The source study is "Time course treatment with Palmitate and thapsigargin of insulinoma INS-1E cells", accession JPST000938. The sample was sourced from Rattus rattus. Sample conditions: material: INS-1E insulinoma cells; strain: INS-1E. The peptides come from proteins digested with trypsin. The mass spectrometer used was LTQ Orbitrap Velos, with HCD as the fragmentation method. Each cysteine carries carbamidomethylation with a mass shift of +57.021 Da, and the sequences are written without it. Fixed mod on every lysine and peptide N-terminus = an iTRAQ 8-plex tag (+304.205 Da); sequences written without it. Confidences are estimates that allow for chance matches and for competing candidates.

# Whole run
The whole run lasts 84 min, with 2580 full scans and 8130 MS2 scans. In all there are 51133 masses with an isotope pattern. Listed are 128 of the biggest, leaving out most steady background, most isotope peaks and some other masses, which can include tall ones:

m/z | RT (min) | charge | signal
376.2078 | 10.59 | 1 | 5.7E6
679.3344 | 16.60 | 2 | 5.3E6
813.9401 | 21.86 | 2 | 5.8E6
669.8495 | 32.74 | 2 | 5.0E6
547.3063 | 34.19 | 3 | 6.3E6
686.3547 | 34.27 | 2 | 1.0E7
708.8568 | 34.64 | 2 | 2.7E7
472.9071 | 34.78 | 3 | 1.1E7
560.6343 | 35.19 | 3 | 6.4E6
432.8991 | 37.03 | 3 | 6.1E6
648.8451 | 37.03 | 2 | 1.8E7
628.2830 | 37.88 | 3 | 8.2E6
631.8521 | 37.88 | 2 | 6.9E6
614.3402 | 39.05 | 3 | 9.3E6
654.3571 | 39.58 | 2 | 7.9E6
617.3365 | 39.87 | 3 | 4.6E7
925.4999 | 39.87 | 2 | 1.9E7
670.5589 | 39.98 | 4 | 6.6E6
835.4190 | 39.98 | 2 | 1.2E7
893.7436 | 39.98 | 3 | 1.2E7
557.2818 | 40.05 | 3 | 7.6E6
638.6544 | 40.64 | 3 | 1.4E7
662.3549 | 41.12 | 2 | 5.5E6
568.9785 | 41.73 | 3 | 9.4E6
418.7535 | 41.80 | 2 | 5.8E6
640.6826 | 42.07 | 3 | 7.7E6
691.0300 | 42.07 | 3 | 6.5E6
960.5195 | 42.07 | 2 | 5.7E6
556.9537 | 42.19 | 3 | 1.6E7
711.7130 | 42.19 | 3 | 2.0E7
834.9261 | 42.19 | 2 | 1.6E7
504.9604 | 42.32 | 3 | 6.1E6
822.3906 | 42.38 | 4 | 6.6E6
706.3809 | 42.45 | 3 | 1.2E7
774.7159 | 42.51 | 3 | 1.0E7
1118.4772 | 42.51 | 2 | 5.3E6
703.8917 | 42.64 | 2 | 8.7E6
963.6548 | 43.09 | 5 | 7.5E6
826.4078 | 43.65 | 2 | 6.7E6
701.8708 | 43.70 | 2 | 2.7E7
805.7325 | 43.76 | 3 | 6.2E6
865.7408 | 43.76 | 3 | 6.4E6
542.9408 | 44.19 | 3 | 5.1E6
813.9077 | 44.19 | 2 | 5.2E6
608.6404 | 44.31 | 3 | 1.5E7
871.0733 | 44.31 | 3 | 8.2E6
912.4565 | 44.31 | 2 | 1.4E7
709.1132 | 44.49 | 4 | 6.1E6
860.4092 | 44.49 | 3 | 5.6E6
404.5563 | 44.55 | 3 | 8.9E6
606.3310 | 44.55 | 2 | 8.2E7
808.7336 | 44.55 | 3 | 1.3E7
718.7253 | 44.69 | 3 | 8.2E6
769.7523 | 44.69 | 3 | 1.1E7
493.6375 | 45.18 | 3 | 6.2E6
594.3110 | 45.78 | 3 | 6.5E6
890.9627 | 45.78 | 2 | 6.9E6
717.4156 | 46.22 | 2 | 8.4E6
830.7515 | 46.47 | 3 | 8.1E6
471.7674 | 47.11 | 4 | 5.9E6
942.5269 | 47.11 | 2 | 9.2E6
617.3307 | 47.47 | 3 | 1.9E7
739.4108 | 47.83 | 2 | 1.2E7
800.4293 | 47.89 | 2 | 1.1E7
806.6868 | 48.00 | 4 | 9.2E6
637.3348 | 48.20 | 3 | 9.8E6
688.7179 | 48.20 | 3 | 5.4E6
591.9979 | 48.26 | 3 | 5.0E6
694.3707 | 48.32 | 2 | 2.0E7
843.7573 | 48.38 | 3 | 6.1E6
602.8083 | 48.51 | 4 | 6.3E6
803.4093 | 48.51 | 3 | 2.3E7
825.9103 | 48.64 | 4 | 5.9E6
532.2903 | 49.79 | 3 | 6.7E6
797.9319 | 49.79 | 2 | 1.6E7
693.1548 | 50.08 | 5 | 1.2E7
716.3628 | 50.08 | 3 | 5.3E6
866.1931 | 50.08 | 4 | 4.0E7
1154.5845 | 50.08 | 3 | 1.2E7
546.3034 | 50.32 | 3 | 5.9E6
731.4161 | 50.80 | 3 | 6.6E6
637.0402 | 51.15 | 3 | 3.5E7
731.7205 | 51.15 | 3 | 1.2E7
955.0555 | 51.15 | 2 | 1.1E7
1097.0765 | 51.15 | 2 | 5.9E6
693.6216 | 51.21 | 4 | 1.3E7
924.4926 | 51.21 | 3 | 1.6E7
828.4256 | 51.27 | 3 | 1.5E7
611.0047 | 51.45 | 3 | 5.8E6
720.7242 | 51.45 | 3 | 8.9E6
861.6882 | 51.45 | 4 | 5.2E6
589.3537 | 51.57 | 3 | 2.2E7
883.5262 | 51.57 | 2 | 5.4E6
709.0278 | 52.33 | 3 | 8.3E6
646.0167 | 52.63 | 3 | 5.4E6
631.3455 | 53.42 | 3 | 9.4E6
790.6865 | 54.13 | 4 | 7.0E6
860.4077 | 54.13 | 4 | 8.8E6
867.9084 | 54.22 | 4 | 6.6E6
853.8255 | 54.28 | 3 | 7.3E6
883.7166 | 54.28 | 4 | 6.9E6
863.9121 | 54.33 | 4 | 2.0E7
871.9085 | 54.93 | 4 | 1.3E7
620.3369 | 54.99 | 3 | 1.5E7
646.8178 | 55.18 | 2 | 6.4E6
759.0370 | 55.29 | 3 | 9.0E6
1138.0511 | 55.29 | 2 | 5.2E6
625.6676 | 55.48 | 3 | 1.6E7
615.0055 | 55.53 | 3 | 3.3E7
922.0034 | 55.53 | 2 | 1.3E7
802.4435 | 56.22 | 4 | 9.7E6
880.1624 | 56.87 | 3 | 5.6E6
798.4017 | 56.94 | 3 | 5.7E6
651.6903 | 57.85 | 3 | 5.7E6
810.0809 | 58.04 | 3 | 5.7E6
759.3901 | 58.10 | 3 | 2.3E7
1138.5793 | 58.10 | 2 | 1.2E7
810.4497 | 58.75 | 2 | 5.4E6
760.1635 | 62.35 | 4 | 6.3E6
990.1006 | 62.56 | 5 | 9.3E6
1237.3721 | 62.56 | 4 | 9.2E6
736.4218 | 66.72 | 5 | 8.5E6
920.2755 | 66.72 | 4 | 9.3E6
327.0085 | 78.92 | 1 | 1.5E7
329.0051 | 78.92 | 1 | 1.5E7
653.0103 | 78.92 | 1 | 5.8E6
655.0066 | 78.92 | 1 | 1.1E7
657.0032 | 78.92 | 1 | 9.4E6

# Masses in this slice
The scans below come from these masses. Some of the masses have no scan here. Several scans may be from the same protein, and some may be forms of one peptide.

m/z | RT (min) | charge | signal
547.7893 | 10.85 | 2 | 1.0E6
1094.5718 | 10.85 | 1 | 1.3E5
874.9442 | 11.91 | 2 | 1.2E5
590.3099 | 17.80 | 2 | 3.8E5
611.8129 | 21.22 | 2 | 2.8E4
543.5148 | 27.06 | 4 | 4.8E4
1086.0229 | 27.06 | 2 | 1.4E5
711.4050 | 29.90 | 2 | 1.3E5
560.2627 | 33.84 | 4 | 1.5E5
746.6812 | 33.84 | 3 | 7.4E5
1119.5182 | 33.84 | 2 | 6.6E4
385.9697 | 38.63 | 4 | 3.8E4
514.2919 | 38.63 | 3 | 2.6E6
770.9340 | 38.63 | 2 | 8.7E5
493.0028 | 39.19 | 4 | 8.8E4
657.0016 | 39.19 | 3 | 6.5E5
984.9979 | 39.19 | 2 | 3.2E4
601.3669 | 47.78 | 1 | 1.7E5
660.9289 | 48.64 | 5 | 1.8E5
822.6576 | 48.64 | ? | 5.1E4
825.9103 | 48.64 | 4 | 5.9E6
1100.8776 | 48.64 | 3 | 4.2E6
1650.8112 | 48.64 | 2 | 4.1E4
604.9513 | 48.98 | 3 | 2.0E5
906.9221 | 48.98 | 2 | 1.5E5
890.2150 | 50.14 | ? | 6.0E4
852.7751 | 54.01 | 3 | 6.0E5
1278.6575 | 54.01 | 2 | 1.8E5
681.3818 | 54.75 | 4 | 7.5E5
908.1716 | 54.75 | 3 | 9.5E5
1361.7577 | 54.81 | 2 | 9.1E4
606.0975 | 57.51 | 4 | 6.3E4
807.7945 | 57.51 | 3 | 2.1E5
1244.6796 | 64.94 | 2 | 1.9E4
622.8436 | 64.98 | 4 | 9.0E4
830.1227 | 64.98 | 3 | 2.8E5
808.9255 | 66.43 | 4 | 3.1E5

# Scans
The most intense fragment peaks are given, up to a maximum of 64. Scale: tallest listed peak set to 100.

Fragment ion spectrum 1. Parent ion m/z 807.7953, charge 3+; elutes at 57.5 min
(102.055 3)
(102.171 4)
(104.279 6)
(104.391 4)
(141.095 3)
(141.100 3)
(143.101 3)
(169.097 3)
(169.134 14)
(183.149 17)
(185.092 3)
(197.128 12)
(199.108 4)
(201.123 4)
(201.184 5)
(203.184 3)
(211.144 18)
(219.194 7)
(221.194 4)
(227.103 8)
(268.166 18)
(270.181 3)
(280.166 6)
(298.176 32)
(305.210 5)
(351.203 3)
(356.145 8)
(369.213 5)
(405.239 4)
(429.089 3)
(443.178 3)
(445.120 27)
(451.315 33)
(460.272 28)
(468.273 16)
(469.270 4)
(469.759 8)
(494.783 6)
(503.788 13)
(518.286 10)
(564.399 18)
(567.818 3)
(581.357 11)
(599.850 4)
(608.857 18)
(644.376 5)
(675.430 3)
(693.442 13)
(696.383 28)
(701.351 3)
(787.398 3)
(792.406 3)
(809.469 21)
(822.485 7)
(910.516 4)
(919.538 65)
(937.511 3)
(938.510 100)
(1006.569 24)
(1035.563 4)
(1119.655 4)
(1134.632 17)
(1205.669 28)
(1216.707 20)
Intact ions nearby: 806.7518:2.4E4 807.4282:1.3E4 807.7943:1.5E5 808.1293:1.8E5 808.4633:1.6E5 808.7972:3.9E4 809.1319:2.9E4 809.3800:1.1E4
Fragment assignments:
* 451.315 = y1
* 564.399 = y2
* 693.442 = y3
* 822.485 = y4
* 919.538 = y5
* 460.272 = y5++
* 1006.569 = y6
* 503.788 = y6++
* 1119.655 = y7
* 1216.707 = y8
* 608.857 = y8++
* 644.376 = y9++
* 468.273 = b1
* 581.357 = b2
* 696.383 = b3
* 809.469 = b4
* 938.510 = b5
* 1035.563 = b6
* 1134.632 = b7
* 1205.669 = b8
* 675.430 = y3-H2O
* 494.783 = y6-H2O++
* 599.850 = y8-H2O++
* 910.516 = a5
* 141.100 = int AP-CO
* 169.097 = int AP
* 169.134 = int PV-CO
* 183.149 = int PL-CO
* 185.092 = int SP
* 197.128 = int PV
* 199.108 = int EP-CO
* 201.123 = int LS
* 211.144 = int PL
* 227.103 = int EP
* 268.166 = int PVA
* 280.166 = int PLS-H2O
* 298.176 = int PLS
* 356.145 = int PEE
* 369.213 = int APLS
* 443.178 = int SPEE
* 102.055 = E immonium
* 305.210 = cleaved tag
* 469.270 = b1 M+1
Match: YIDLEPVAPLSPEELK (99%)
From: Pleckstrin homology domain containing A6 (Plekha6, A0A8I6AI30, Rattus norvegicus)

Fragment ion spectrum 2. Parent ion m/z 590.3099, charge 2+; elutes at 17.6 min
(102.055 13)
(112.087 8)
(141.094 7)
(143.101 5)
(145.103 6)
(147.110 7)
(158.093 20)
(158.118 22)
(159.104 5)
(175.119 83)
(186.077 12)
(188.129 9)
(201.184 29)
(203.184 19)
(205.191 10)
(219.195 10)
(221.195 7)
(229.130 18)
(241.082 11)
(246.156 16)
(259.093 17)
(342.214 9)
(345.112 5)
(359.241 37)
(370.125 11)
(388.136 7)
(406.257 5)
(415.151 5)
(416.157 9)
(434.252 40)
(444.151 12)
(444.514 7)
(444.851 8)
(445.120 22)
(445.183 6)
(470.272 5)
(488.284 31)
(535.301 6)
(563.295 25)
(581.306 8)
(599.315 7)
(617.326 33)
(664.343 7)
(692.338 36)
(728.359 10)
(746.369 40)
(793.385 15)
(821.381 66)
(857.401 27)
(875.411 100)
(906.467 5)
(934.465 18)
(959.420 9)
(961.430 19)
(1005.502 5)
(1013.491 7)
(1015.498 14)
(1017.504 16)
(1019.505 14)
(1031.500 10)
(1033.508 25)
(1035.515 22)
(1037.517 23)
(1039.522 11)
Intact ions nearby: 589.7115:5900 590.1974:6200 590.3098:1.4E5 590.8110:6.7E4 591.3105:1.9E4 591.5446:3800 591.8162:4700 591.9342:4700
Fragment assignments:
* 175.119 = y1
* 246.156 = y2
* 359.241 = y3
* 488.284 = y4
* 617.326 = y5
* 746.369 = y6
* 434.252 = b1
* 563.295 = b2
* 692.338 = b3
* 821.381 = b4
* 934.465 = b5
* 1005.502 = b6
* 158.093 = y1-NH3
* 229.130 = y2-NH3
* 342.214 = y3-NH3
* 470.272 = y4-H2O
* 599.315 = y5-H2O
* 728.359 = y6-H2O
* 406.257 = a1
* 535.301 = a2
* 664.343 = a3
* 793.385 = a4
* 906.467 = a5
* 581.306 = prec-H2O++
* 241.082 = int EE-H2O
* 259.093 = int EE
* 370.125 = int EEE-H2O
* 388.136 = int EEE
* 102.055 = E immonium
* 112.087 = R-NH3 immonium
Match: EEEELAR (99%)
From: STAM-binding protein (Stambp, Q8R424, Rattus norvegicus)

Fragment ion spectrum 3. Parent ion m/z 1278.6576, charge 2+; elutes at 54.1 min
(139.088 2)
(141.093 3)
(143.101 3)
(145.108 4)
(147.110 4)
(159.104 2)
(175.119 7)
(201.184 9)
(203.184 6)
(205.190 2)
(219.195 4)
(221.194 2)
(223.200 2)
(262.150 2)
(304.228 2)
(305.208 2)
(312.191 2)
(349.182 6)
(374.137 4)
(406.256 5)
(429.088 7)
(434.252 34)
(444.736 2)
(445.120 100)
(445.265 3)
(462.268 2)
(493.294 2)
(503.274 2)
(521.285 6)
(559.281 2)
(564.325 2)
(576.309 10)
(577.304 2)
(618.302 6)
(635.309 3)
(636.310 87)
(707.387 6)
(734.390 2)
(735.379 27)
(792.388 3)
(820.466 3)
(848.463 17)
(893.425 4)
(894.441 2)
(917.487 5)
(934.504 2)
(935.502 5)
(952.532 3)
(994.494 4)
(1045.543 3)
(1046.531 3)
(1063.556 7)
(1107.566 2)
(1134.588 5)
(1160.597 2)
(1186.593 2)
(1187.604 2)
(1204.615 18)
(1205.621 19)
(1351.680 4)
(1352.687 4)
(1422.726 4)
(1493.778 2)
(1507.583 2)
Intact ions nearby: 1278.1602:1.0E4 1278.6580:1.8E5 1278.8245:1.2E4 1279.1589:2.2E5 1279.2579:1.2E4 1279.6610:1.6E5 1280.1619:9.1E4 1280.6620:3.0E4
Fragment assignments:
* 175.119 = y1
* 262.150 = y2
* 349.182 = y3
* 462.268 = y4
* 576.309 = y5
* 792.388 = y7
* 893.425 = y8
* 994.494 = y9
* 1107.566 = y10
* 1204.615 = y11
* 1351.680 = y12
* 1422.726 = y13
* 1493.778 = y14
* 434.252 = b1
* 521.285 = b2
* 636.310 = b3
* 735.379 = b4
* 848.463 = b5
* 935.502 = b6
* 1063.556 = b7
* 1134.588 = b8
* 1205.621 = b9
* 1352.687 = b10
* 559.281 = y5-NH3
* 1186.593 = y11-H2O
* 503.274 = b2-H2O
* 618.302 = b3-H2O
* 917.487 = b6-H2O
* 1045.543 = b7-H2O
* 1046.531 = b7-NH3
* 1187.604 = b9-H2O
* 406.256 = a1
* 493.294 = a2
* 707.387 = a4
* 820.466 = a5
* 312.191 = int PLT
* 305.208 = cleaved tag
* 577.304 = y5 M+1
* 894.441 = y8 M+1
Match: ESDVLSQAAFPLTTSENISSR (99%)
From: Golgin B1 (Golgb1, G3V6A8, Rattus norvegicus)

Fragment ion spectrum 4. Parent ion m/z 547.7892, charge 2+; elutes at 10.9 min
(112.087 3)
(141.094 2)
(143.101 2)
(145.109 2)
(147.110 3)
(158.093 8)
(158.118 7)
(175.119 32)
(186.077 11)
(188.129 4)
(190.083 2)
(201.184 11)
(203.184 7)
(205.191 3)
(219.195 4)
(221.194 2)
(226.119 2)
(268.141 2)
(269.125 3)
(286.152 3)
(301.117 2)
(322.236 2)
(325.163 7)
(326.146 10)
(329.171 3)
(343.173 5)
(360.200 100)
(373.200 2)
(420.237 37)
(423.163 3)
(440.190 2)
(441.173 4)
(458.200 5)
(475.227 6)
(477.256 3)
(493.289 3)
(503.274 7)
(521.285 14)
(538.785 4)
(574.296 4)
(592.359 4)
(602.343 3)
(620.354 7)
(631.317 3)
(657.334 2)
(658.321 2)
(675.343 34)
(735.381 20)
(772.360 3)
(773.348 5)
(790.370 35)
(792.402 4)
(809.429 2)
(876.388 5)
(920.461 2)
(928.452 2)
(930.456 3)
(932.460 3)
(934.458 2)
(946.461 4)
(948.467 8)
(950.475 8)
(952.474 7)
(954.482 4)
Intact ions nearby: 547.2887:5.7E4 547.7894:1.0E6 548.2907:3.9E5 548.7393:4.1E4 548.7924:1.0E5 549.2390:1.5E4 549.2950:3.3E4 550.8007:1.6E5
Fragment assignments:
* 175.119 = y1
* 360.200 = y3
* 475.227 = y4
* 574.296 = y5
* 675.343 = y6
* 420.237 = b1
* 521.285 = b2
* 620.354 = b3
* 735.381 = b4
* 792.402 = b5
* 920.461 = b6
* 158.093 = y1-NH3
* 286.152 = y2-NH3
* 343.173 = y3-NH3
* 458.200 = y4-NH3
* 657.334 = y6-H2O
* 658.321 = y6-NH3
* 329.171 = y6-H2O++
* 503.274 = b2-H2O
* 602.343 = b3-H2O
* 493.289 = a2
* 592.359 = a3
* 538.785 = prec-H2O++
* 301.117 = int DGQ
* 112.087 = R-NH3 immonium
Match: DTVDGQR (99%)
From: GRIP1-associated protein 1 (Gripap1, Q9JHZ4, Rattus norvegicus)

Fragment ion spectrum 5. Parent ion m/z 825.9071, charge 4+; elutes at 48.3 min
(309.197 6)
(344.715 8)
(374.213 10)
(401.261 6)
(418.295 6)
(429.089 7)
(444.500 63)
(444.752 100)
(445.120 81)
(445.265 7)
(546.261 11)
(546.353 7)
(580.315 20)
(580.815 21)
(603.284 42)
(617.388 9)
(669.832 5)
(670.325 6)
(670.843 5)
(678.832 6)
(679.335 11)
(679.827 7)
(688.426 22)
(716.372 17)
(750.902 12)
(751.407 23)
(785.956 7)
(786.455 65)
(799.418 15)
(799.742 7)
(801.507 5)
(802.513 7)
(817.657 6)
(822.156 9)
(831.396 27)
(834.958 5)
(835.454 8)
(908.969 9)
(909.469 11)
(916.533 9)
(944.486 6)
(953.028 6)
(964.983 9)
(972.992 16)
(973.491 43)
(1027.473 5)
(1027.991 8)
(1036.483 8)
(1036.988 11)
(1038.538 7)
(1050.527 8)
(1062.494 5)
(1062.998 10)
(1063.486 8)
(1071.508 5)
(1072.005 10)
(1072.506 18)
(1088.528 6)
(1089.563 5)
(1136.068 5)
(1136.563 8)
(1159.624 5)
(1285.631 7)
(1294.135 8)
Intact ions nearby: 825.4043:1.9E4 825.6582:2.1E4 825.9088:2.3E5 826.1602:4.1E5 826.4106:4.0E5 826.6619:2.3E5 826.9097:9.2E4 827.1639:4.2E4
Fragment assignments:
* 374.213 = y4
* 546.261 = y6
* 603.284 = y7
* 716.372 = y8
* 831.396 = y9
* 944.486 = y10
* 1088.528 = y12
* 678.832 = y15++
* 1071.508 = y23++
* 418.295 = b1
* 546.353 = b2
* 617.388 = b3
* 688.426 = b4
* 801.507 = b5
* 916.533 = b6
* 1159.624 = b8
* 750.902 = b12++
* 799.418 = b13++
* 834.958 = b14++
* 972.992 = b16++
* 669.832 = y15-H2O++
* 670.325 = y15-NH3++
* 1027.473 = y22-NH3++
* 1062.494 = y23-H2O++
* 1062.998 = y23-NH3++
* 835.454 = b14++ M+1
* 1027.991 = y22-NH3++ M+1
* 1063.486 = y23-NH3++ M+1
* 1072.005 = y23++ M+1
* 1072.506 = y23++ M+2
Match: LQAALDNEAGGRPAM[Oxidation]EPGNGSLDLGGDAAGR (99%)
From: Heterogeneous nuclear ribonucleoprotein U (Hnrnpu, Q6IMY8, Rattus norvegicus)

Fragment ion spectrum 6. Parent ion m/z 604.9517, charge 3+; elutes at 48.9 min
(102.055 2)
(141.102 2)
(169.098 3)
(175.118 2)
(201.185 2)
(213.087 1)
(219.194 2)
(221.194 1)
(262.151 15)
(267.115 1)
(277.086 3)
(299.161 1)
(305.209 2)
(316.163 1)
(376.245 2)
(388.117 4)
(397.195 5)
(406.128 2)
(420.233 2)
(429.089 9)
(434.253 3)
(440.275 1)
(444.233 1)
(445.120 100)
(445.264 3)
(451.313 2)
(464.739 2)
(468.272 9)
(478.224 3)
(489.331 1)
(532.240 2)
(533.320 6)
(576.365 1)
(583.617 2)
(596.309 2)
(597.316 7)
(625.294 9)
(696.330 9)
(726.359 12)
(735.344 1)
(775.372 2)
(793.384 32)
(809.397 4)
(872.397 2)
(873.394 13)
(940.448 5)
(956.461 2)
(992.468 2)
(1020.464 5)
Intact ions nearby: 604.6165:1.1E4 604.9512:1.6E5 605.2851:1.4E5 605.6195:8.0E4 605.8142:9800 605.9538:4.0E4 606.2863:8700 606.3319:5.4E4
Fragment assignments:
* 175.118 = y1
* 262.151 = y2
* 478.224 = y4
* 625.294 = y5
* 696.330 = y6
* 793.384 = y7
* 397.195 = y7++
* 940.448 = y8
* 468.272 = b1
* 597.316 = b2
* 726.359 = b3
* 873.394 = b4
* 1020.464 = b5
* 775.372 = y7-H2O
* 809.397 = b4-CH4SO
* 956.461 = b5-CH4SO
* 440.275 = a1
* 992.468 = a5
* 583.617 = prec-CH4SO+++
* 141.102 = int PA-CO
* 169.098 = int PA
* 277.086 = int EM[Oxidation]
* 316.163 = int FPA
* 388.117 = int EEM[Oxidation]-H2O
* 406.128 = int EEM[Oxidation]
* 532.240 = int PAFTD
* 102.055 = E immonium
* 305.209 = cleaved tag
Match: YEEM[Oxidation]FPAFTDSR (99%)
From: Beta-soluble NSF attachment protein (Napb, P85969, Rattus norvegicus)

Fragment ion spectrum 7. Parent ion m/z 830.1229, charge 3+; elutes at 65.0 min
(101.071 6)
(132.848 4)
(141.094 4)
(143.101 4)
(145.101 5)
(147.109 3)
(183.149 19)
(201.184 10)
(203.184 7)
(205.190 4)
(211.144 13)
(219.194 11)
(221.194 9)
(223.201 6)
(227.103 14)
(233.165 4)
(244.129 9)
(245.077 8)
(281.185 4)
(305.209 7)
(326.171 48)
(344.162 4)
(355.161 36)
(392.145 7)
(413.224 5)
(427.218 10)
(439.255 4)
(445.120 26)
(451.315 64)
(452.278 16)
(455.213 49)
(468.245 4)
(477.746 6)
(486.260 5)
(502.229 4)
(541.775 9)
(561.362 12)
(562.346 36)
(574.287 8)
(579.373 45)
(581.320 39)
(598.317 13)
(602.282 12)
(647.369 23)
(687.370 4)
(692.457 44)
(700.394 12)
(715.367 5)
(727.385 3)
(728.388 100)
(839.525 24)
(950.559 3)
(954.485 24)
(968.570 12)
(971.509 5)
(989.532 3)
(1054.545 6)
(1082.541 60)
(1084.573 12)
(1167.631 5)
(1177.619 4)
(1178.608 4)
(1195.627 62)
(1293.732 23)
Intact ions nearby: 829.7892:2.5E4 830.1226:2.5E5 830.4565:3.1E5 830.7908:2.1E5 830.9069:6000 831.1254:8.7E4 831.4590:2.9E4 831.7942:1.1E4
Fragment assignments:
* 451.315 = y1
* 579.373 = y2
* 692.457 = y3
* 839.525 = y4
* 968.570 = y5
* 1293.732 = y8
* 647.369 = y8++
* 452.278 = b1
* 581.320 = b2
* 728.388 = b3
* 954.485 = b5
* 1082.541 = b6
* 1195.627 = b7
* 561.362 = y2-H2O
* 562.346 = y2-NH3
* 950.559 = y5-H2O
* 1177.619 = b7-H2O
* 1178.608 = b7-NH3
* 700.394 = a3
* 1054.545 = a6
* 1167.631 = a7
* 183.149 = int LP-CO
* 211.144 = int LP
* 227.103 = int PE
* 245.077 = int DE
* 326.171 = int PLD
* 355.161 = int PEQ
* 392.145 = int DEF
* 439.255 = int LPLD
* 455.213 = int PLDE
* 468.245 = int PEQL
* 502.229 = int FPEQ
* 602.282 = int PLDEF
* 715.367 = int PLDEFL
* 101.071 = Q immonium
* 305.209 = cleaved tag
Match: FEFPEQLPLDEFLQK (99%)
From: Ubiquitin carboxyl-terminal hydrolase 7 (Usp7, Q4VSI4, Rattus norvegicus)

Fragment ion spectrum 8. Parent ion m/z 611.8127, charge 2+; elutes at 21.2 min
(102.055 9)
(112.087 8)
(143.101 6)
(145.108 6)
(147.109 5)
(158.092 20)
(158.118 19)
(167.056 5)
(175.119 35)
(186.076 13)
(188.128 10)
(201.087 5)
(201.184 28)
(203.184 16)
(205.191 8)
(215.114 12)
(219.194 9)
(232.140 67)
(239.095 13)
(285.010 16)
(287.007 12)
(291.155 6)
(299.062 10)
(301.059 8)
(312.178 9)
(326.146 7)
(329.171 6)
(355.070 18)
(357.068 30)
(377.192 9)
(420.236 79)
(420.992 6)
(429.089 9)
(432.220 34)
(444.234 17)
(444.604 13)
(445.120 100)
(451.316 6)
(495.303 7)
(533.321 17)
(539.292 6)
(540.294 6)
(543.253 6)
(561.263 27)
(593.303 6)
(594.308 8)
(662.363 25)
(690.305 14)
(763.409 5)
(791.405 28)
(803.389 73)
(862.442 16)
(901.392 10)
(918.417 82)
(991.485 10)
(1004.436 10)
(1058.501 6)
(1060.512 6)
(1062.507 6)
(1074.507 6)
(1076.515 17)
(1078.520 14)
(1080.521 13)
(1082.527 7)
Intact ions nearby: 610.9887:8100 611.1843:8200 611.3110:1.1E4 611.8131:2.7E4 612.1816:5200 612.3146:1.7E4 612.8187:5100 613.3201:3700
Fragment assignments:
* 175.119 = y1
* 232.140 = y2
* 432.220 = y4
* 561.263 = y5
* 690.305 = y6
* 803.389 = y7
* 420.236 = b1
* 533.321 = b2
* 662.363 = b3
* 791.405 = b4
* 862.442 = b5
* 991.485 = b6
* 158.092 = y1-NH3
* 215.114 = y2-NH3
* 543.253 = y5-H2O
* 763.409 = a4
* 201.087 = int EA
* 102.055 = E immonium
* 112.087 = R-NH3 immonium
Match: DLEEAEGR (99%)
From: Delta-1-pyrroline-5-carboxylate synthase (Aldh18a1, A0A8I6AAN3, Rattus norvegicus)

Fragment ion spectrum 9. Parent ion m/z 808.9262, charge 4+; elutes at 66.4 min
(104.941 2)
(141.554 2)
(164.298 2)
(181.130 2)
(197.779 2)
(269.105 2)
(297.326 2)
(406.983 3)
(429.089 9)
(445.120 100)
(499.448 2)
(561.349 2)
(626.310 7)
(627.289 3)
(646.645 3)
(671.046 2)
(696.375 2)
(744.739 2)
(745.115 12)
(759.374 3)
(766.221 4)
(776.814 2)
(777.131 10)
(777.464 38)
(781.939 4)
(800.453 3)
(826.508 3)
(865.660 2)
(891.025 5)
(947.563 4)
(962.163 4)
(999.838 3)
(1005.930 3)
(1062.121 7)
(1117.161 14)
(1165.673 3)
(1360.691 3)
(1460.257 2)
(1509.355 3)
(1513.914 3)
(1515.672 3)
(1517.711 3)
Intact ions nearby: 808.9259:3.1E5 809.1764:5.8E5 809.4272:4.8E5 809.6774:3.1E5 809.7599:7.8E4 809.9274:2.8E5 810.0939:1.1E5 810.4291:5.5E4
Fragment assignments: none
Match: no reliable match

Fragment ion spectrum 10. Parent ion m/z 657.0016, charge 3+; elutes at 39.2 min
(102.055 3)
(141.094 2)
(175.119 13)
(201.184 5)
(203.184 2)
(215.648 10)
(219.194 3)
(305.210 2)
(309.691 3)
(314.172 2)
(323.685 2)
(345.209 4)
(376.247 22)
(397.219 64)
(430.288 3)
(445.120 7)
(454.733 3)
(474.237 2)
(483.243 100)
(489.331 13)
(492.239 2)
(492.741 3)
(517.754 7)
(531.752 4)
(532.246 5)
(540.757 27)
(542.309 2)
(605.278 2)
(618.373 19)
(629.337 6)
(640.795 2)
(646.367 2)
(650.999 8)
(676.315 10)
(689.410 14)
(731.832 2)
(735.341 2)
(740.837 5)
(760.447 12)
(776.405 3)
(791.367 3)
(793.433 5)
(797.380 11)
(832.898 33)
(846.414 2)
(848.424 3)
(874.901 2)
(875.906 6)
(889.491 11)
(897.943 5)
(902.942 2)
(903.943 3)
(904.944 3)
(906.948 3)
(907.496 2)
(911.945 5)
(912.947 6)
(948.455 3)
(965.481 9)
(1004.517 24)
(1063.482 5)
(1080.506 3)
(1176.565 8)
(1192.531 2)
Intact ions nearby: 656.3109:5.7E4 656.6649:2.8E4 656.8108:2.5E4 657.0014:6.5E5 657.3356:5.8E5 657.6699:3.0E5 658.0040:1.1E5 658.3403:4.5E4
Fragment assignments:
* 175.119 = y1
* 430.288 = y3
* 215.648 = y3++
* 646.367 = y5
* 323.685 = y5++
* 793.433 = y6
* 397.219 = y6++
* 454.733 = y7++
* 965.481 = y8
* 483.243 = y8++
* 1080.506 = y9
* 540.757 = y9++
* 605.278 = y10++
* 640.795 = y11++
* 676.315 = y12++
* 740.837 = y13++
* 797.380 = y14++
* 376.247 = b1
* 489.331 = b2
* 618.373 = b3
* 689.410 = b4
* 760.447 = b5
* 889.491 = b6
* 1004.517 = b7
* 1176.565 = b9
* 897.943 = b14++
* 542.309 = y4-NH3
* 629.337 = y5-NH3
* 776.405 = y6-NH3
* 948.455 = y8-NH3
* 474.237 = y8-H2O++
* 1063.482 = y9-NH3
* 531.752 = y9-H2O++
* 532.246 = y9-NH3++
* 1192.531 = y10-NH3
* 731.832 = y13-H2O++
* 650.999 = prec-H2O+++
* 314.172 = int IEA
* 102.055 = E immonium
* 305.210 = cleaved tag
Match: AIEAAEN[Deamidated]GDFSEVRR (99%)
From: Selenoprotein O (Selenoo, B2GVA1, Rattus norvegicus)

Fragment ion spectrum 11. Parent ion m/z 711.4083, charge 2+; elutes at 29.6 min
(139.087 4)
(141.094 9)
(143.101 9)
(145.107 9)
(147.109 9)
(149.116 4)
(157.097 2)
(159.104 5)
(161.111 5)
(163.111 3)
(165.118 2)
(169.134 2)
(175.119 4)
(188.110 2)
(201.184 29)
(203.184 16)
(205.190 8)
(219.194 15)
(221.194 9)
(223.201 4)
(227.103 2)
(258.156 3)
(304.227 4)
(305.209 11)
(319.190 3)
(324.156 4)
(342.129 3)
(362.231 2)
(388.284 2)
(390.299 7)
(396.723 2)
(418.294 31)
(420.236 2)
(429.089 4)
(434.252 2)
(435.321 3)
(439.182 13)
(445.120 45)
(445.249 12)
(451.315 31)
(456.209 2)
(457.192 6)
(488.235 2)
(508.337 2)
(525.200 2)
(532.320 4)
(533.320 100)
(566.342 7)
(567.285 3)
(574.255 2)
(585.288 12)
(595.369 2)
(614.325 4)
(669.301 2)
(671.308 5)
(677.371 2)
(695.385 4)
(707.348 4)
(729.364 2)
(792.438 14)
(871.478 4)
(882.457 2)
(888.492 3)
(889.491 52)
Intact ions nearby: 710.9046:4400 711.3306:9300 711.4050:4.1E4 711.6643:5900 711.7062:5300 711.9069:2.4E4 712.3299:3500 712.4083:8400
Fragment assignments:
* 451.315 = y1
* 566.342 = y2
* 695.385 = y3
* 792.438 = y4
* 396.723 = y4++
* 889.491 = y5
* 445.249 = y5++
* 418.294 = b1
* 533.320 = b2
* 677.371 = y3-H2O
* 871.478 = y5-H2O
* 390.299 = a1
* 227.103 = int PE
* 324.156 = int PPE
* 342.129 = int PED
* 439.182 = int DPPE
* 305.209 = cleaved tag
Match: LDPPEDK (99%)
From: Pre-mRNA-splicing factor RBM22 (Rbm22, Q4V7D7, Rattus norvegicus)

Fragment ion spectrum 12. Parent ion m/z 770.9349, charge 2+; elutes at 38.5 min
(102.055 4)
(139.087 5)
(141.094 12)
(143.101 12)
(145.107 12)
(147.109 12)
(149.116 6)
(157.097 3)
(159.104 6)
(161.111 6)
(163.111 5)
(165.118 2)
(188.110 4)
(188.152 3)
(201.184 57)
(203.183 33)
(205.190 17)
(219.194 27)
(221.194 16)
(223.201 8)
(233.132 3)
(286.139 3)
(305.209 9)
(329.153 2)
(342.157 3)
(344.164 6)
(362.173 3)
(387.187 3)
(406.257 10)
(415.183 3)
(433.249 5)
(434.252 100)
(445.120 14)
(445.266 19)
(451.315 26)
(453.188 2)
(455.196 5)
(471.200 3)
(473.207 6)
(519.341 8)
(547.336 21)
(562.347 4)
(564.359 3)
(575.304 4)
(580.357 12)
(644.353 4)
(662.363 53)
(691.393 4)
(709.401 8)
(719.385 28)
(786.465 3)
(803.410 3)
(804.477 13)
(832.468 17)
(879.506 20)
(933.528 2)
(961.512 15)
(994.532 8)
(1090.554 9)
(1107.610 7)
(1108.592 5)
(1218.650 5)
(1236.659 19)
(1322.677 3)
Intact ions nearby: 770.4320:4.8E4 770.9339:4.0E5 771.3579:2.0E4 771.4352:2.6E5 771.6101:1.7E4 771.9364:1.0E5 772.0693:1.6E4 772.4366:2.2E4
Fragment assignments:
* 451.315 = y1
* 580.357 = y2
* 709.401 = y3
* 879.506 = y5
* 994.532 = y6
* 1107.610 = y7
* 434.252 = b1
* 547.336 = b2
* 662.363 = b3
* 719.385 = b4
* 832.468 = b5
* 961.512 = b6
* 1090.554 = b7
* 562.347 = y2-H2O
* 691.393 = y3-H2O
* 804.477 = y4-H2O
* 644.353 = b3-H2O
* 406.257 = a1
* 519.341 = a2
* 933.528 = a6
* 286.139 = int IDG
* 415.183 = int DGLE
* 102.055 = E immonium
* 305.209 = cleaved tag
Match: EIDGLEEK (99%)
From: Coiled-coil domain-containing protein 167 (Ccdc167, A0ABK0M027, Rattus norvegicus)

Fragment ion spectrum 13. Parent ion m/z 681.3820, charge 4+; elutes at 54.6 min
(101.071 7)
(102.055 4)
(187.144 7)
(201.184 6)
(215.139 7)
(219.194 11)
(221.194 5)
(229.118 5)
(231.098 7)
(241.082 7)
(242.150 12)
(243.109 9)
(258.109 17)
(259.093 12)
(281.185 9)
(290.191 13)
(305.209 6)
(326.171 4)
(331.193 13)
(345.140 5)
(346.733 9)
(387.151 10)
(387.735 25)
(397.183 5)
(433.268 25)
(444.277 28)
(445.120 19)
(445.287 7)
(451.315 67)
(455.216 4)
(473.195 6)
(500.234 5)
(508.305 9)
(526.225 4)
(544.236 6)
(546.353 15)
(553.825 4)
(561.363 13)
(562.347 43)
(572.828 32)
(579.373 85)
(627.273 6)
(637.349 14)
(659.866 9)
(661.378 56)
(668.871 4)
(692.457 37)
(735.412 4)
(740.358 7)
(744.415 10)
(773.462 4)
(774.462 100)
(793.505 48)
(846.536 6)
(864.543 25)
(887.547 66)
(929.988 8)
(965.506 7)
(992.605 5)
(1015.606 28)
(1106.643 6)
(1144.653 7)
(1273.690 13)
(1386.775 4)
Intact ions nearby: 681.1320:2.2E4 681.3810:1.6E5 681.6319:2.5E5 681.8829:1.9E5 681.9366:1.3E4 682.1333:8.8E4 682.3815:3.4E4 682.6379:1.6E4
Fragment assignments:
* 451.315 = y1
* 579.373 = y2
* 290.191 = y2++
* 692.457 = y3
* 346.733 = y3++
* 793.505 = y4
* 864.543 = y5
* 992.605 = y6
* 1106.643 = y7
* 553.825 = y7++
* 668.871 = y9++
* 433.268 = b1
* 546.353 = b2
* 661.378 = b3
* 774.462 = b4
* 887.547 = b5
* 1015.606 = b6
* 1144.653 = b7
* 1273.690 = b8
* 1386.775 = b9
* 561.363 = y2-H2O
* 562.347 = y2-NH3
* 846.536 = y5-H2O
* 659.866 = y9-H2O++
* 187.144 = int IT-CO
* 215.139 = int IT
* 229.118 = int ID
* 231.098 = int TE
* 241.082 = int EE-H2O
* 242.150 = int LQ
* 243.109 = int NQ
* 258.109 = int QE
* 259.093 = int EE
* 345.140 = int TEN
* 387.151 = int QEE
* 473.195 = int TENQ
* 500.234 = int LQEE
* 101.071 = Q immonium
* 102.055 = E immonium
* 305.209 = cleaved tag
Match: QIDLLQEEITENQATIQK (99%)
From: Golgin B1 (Golgb1, G3V6A8, Rattus norvegicus)

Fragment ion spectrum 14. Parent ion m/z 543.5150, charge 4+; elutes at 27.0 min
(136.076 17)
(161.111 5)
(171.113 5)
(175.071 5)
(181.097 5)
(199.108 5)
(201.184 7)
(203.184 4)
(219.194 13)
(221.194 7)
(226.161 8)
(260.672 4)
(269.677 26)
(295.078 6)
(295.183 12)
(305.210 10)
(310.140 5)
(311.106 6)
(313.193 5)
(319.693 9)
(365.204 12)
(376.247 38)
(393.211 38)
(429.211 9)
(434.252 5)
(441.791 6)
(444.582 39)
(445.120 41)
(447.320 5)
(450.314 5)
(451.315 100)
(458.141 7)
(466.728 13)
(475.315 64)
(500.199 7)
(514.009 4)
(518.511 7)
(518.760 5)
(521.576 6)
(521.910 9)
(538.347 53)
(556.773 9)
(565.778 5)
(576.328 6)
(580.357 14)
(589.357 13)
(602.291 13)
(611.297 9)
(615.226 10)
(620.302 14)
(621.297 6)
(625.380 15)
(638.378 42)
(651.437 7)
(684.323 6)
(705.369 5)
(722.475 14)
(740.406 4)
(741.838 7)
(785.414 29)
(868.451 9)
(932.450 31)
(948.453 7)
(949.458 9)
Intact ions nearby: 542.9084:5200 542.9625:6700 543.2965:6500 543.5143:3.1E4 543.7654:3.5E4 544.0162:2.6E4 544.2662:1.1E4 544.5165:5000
Fragment assignments:
* 451.315 = y1
* 226.161 = y1++
* 538.347 = y2
* 269.677 = y2++
* 625.380 = y3
* 313.193 = y3++
* 740.406 = y4
* 620.302 = y9++
* 376.247 = b1
* 475.315 = b2
* 638.378 = b3
* 785.414 = b4
* 932.450 = b5
* 260.672 = y2-H2O++
* 611.297 = y9-H2O++
* 868.451 = b5-CH4SO
* 447.320 = a2
* 171.113 = int PT-CO
* 175.071 = int SS
* 181.097 = int PT-H2O
* 199.108 = int PT
* 295.078 = int M[Oxidation]M[Oxidation]
* 311.106 = int YM[Oxidation]
* 458.141 = int YM[Oxidation]M[Oxidation]
* 500.199 = int PTEGD
* 615.226 = int PTEGDD
* 136.076 = Y immonium
* 305.210 = cleaved tag
Match: AVYM[Oxidation]M[Oxidation]PTEGDDSSK (99%)
From: Ubiquitin carboxyl-terminal hydrolase 7 (Usp7, Q4VSI4, Rattus norvegicus)

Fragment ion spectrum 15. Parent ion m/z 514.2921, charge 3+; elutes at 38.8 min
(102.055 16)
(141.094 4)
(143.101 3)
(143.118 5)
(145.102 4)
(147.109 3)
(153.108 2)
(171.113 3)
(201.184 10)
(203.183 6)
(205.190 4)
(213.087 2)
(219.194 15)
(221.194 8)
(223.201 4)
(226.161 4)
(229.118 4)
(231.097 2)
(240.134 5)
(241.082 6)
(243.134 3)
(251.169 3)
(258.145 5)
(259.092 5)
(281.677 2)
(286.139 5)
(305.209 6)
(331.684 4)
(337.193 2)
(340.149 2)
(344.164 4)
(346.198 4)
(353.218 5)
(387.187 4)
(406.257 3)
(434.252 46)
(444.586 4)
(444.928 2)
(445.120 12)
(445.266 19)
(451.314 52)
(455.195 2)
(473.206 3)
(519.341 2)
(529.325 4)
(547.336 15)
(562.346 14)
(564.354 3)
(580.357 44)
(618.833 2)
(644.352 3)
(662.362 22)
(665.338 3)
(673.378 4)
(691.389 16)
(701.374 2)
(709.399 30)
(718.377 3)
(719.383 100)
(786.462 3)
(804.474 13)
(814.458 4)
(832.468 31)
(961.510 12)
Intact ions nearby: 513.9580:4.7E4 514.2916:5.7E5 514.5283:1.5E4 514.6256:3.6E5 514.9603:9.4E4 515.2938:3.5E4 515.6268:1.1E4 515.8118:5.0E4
Same neutral mass as scan 12, in a different charge state and at about the same time. Shared peaks include that scan's b2, b3, b4, b5, b6, y1, y2 and y3.
Fragment assignments:
* 451.314 = y1
* 226.161 = y1++
* 580.357 = y2
* 709.399 = y3
* 434.252 = b1
* 547.336 = b2
* 662.362 = b3
* 719.383 = b4
* 832.468 = b5
* 961.510 = b6
* 562.346 = y2-H2O
* 281.677 = y2-H2O++
* 691.389 = y3-H2O
* 346.198 = y3-H2O++
* 804.474 = y4-H2O
* 529.325 = b2-H2O
* 644.352 = b3-H2O
* 701.374 = b4-H2O
* 814.458 = b5-H2O
* 406.257 = a1
* 519.341 = a2
* 143.118 = int GL-CO
* 171.113 = int GL
* 229.118 = int ID
* 231.097 = int EE-CO
* 241.082 = int EE-H2O
* 243.134 = int LE
* 259.092 = int EE
* 286.139 = int IDG
* 102.055 = E immonium
* 305.209 = cleaved tag
Match: EIDGLEEK (99%)
From: Coiled-coil domain-containing protein 167 (Ccdc167, A0ABK0M027, Rattus norvegicus)

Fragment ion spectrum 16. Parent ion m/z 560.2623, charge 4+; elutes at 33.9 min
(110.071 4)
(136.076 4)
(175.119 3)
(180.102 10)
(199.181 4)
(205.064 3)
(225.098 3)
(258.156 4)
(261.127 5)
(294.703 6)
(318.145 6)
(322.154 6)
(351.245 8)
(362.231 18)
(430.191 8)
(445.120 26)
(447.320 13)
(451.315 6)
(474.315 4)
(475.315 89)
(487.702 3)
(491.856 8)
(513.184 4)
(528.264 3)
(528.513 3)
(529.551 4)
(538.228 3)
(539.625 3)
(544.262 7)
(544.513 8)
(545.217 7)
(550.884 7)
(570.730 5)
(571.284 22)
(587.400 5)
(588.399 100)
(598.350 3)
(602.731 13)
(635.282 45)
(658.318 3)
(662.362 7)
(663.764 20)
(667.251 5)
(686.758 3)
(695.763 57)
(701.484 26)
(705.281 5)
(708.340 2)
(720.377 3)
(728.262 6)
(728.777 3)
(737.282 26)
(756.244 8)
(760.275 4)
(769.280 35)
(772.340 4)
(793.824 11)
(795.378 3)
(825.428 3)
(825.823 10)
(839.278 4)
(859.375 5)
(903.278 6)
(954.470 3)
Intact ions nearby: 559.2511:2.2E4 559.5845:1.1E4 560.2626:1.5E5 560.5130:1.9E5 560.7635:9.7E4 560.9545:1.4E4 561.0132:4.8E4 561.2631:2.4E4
Fragment assignments:
* 175.119 = y1
* 322.154 = y2
* 538.228 = y4
* 635.282 = y5
* 318.145 = y5++
* 772.340 = y6
* 859.375 = y7
* 430.191 = y7++
* 487.702 = y8++
* 545.217 = y9++
* 602.731 = y10++
* 667.251 = y11++
* 695.763 = y12++
* 769.280 = y13++
* 513.184 = y13+++
* 825.823 = y14++
* 550.884 = y14+++
* 362.231 = b1
* 475.315 = b2
* 588.399 = b3
* 701.484 = b4
* 258.156 = y2-CH4SO
* 571.284 = y5-CH4SO
* 708.340 = y6-CH4SO
* 795.378 = y7-CH4SO
* 570.730 = y10-CH4SO++
* 663.764 = y12-CH4SO++
* 686.758 = y12-H2O++
* 737.282 = y13-CH4SO++
* 760.275 = y13-H2O++
* 793.824 = y14-CH4SO++
* 447.320 = a2
* 544.262 = prec-CH4SO++++
* 205.064 = int M[Oxidation]G
* 225.098 = int SH
* 261.127 = int IM[Oxidation]
* 110.071 = H immonium
* 544.513 = prec-CH4SO++++ M+1
Match: GIIIM[Oxidation]GEDDDSHPSEM[Oxidation]R (99%)
From: PITH domain-containing protein 1 (Pithd1, A0A8I6AJ04, Rattus norvegicus)

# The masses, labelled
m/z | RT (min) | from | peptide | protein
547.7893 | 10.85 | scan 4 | DTVDGQR | Gripap1
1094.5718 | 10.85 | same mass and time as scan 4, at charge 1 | DTVDGQR | Gripap1
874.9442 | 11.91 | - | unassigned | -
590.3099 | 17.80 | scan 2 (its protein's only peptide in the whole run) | EEEELAR | Stambp (rests on one peptide)
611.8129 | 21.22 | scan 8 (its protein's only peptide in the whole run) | DLEEAEGR | Aldh18a1 (rests on one peptide)
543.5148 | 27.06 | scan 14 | AVYM[Oxidation]M[Oxidation]PTEGDDSSK | Usp7
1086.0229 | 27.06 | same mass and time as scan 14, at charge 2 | AVYM[Oxidation]M[Oxidation]PTEGDDSSK | Usp7
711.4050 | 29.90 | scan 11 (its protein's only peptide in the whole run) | LDPPEDK | Rbm22 (rests on one peptide)
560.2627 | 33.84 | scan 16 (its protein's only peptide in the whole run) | GIIIM[Oxidation]GEDDDSHPSEM[Oxidation]R | Pithd1 (rests on one peptide)
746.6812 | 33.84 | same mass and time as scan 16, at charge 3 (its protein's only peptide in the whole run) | GIIIM[Oxidation]GEDDDSHPSEM[Oxidation]R | Pithd1 (rests on one peptide)
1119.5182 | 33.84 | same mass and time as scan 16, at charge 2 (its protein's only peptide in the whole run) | GIIIM[Oxidation]GEDDDSHPSEM[Oxidation]R | Pithd1 (rests on one peptide)
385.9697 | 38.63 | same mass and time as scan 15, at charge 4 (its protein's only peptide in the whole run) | EIDGLEEK | Ccdc167 (rests on one peptide)
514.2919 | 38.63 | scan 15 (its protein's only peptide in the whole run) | EIDGLEEK | Ccdc167 (rests on one peptide)
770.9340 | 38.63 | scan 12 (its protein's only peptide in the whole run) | EIDGLEEK | Ccdc167 (rests on one peptide)
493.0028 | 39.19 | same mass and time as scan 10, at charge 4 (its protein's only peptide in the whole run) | AIEAAEN[Deamidated]GDFSEVRR | Selenoo (rests on one peptide)
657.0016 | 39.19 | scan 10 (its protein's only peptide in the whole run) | AIEAAEN[Deamidated]GDFSEVRR | Selenoo (rests on one peptide)
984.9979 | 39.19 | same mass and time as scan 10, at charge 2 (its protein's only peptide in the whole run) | AIEAAEN[Deamidated]GDFSEVRR | Selenoo (rests on one peptide)
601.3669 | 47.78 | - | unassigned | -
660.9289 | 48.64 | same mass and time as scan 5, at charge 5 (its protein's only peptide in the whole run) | LQAALDNEAGGRPAM[Oxidation]EPGNGSLDLGGDAAGR | Hnrnpu (rests on one peptide)
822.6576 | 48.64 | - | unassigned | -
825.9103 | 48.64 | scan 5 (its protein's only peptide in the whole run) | LQAALDNEAGGRPAM[Oxidation]EPGNGSLDLGGDAAGR | Hnrnpu (rests on one peptide)
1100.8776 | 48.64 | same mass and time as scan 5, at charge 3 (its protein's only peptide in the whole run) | LQAALDNEAGGRPAM[Oxidation]EPGNGSLDLGGDAAGR | Hnrnpu (rests on one peptide)
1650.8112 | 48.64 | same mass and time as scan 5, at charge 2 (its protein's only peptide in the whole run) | LQAALDNEAGGRPAM[Oxidation]EPGNGSLDLGGDAAGR | Hnrnpu (rests on one peptide)
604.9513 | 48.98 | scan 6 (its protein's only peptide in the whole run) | YEEM[Oxidation]FPAFTDSR | Napb (rests on one peptide)
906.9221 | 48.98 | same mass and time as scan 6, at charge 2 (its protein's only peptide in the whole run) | YEEM[Oxidation]FPAFTDSR | Napb (rests on one peptide)
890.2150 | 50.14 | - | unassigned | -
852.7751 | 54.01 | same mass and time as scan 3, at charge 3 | ESDVLSQAAFPLTTSENISSR | Golgb1
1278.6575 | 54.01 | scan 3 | ESDVLSQAAFPLTTSENISSR | Golgb1
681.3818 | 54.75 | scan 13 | QIDLLQEEITENQATIQK | Golgb1
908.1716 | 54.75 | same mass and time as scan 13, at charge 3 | QIDLLQEEITENQATIQK | Golgb1
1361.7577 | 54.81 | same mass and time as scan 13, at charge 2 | QIDLLQEEITENQATIQK | Golgb1
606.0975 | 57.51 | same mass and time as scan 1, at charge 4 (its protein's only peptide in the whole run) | YIDLEPVAPLSPEELK | Plekha6 (rests on one peptide)
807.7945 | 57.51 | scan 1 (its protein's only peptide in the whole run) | YIDLEPVAPLSPEELK | Plekha6 (rests on one peptide)
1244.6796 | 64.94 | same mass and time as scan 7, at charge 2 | FEFPEQLPLDEFLQK | Usp7
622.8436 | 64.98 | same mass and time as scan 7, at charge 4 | FEFPEQLPLDEFLQK | Usp7
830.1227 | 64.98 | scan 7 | FEFPEQLPLDEFLQK | Usp7
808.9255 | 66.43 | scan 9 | unassigned | -

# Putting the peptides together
- Scans 3 and 13: 2 peptides of Golgin B1 (Golgb1, G3V6A8, Rattus norvegicus). These scans cover residues 1097-1114 and 2750-2770 of its 3228 residues.
- Scans 7 and 14: 2 peptides of Ubiquitin carboxyl-terminal hydrolase 7 (Usp7, Q4VSI4, Rattus norvegicus). These scans cover residues 242-255 and 426-440 of its 1103 residues.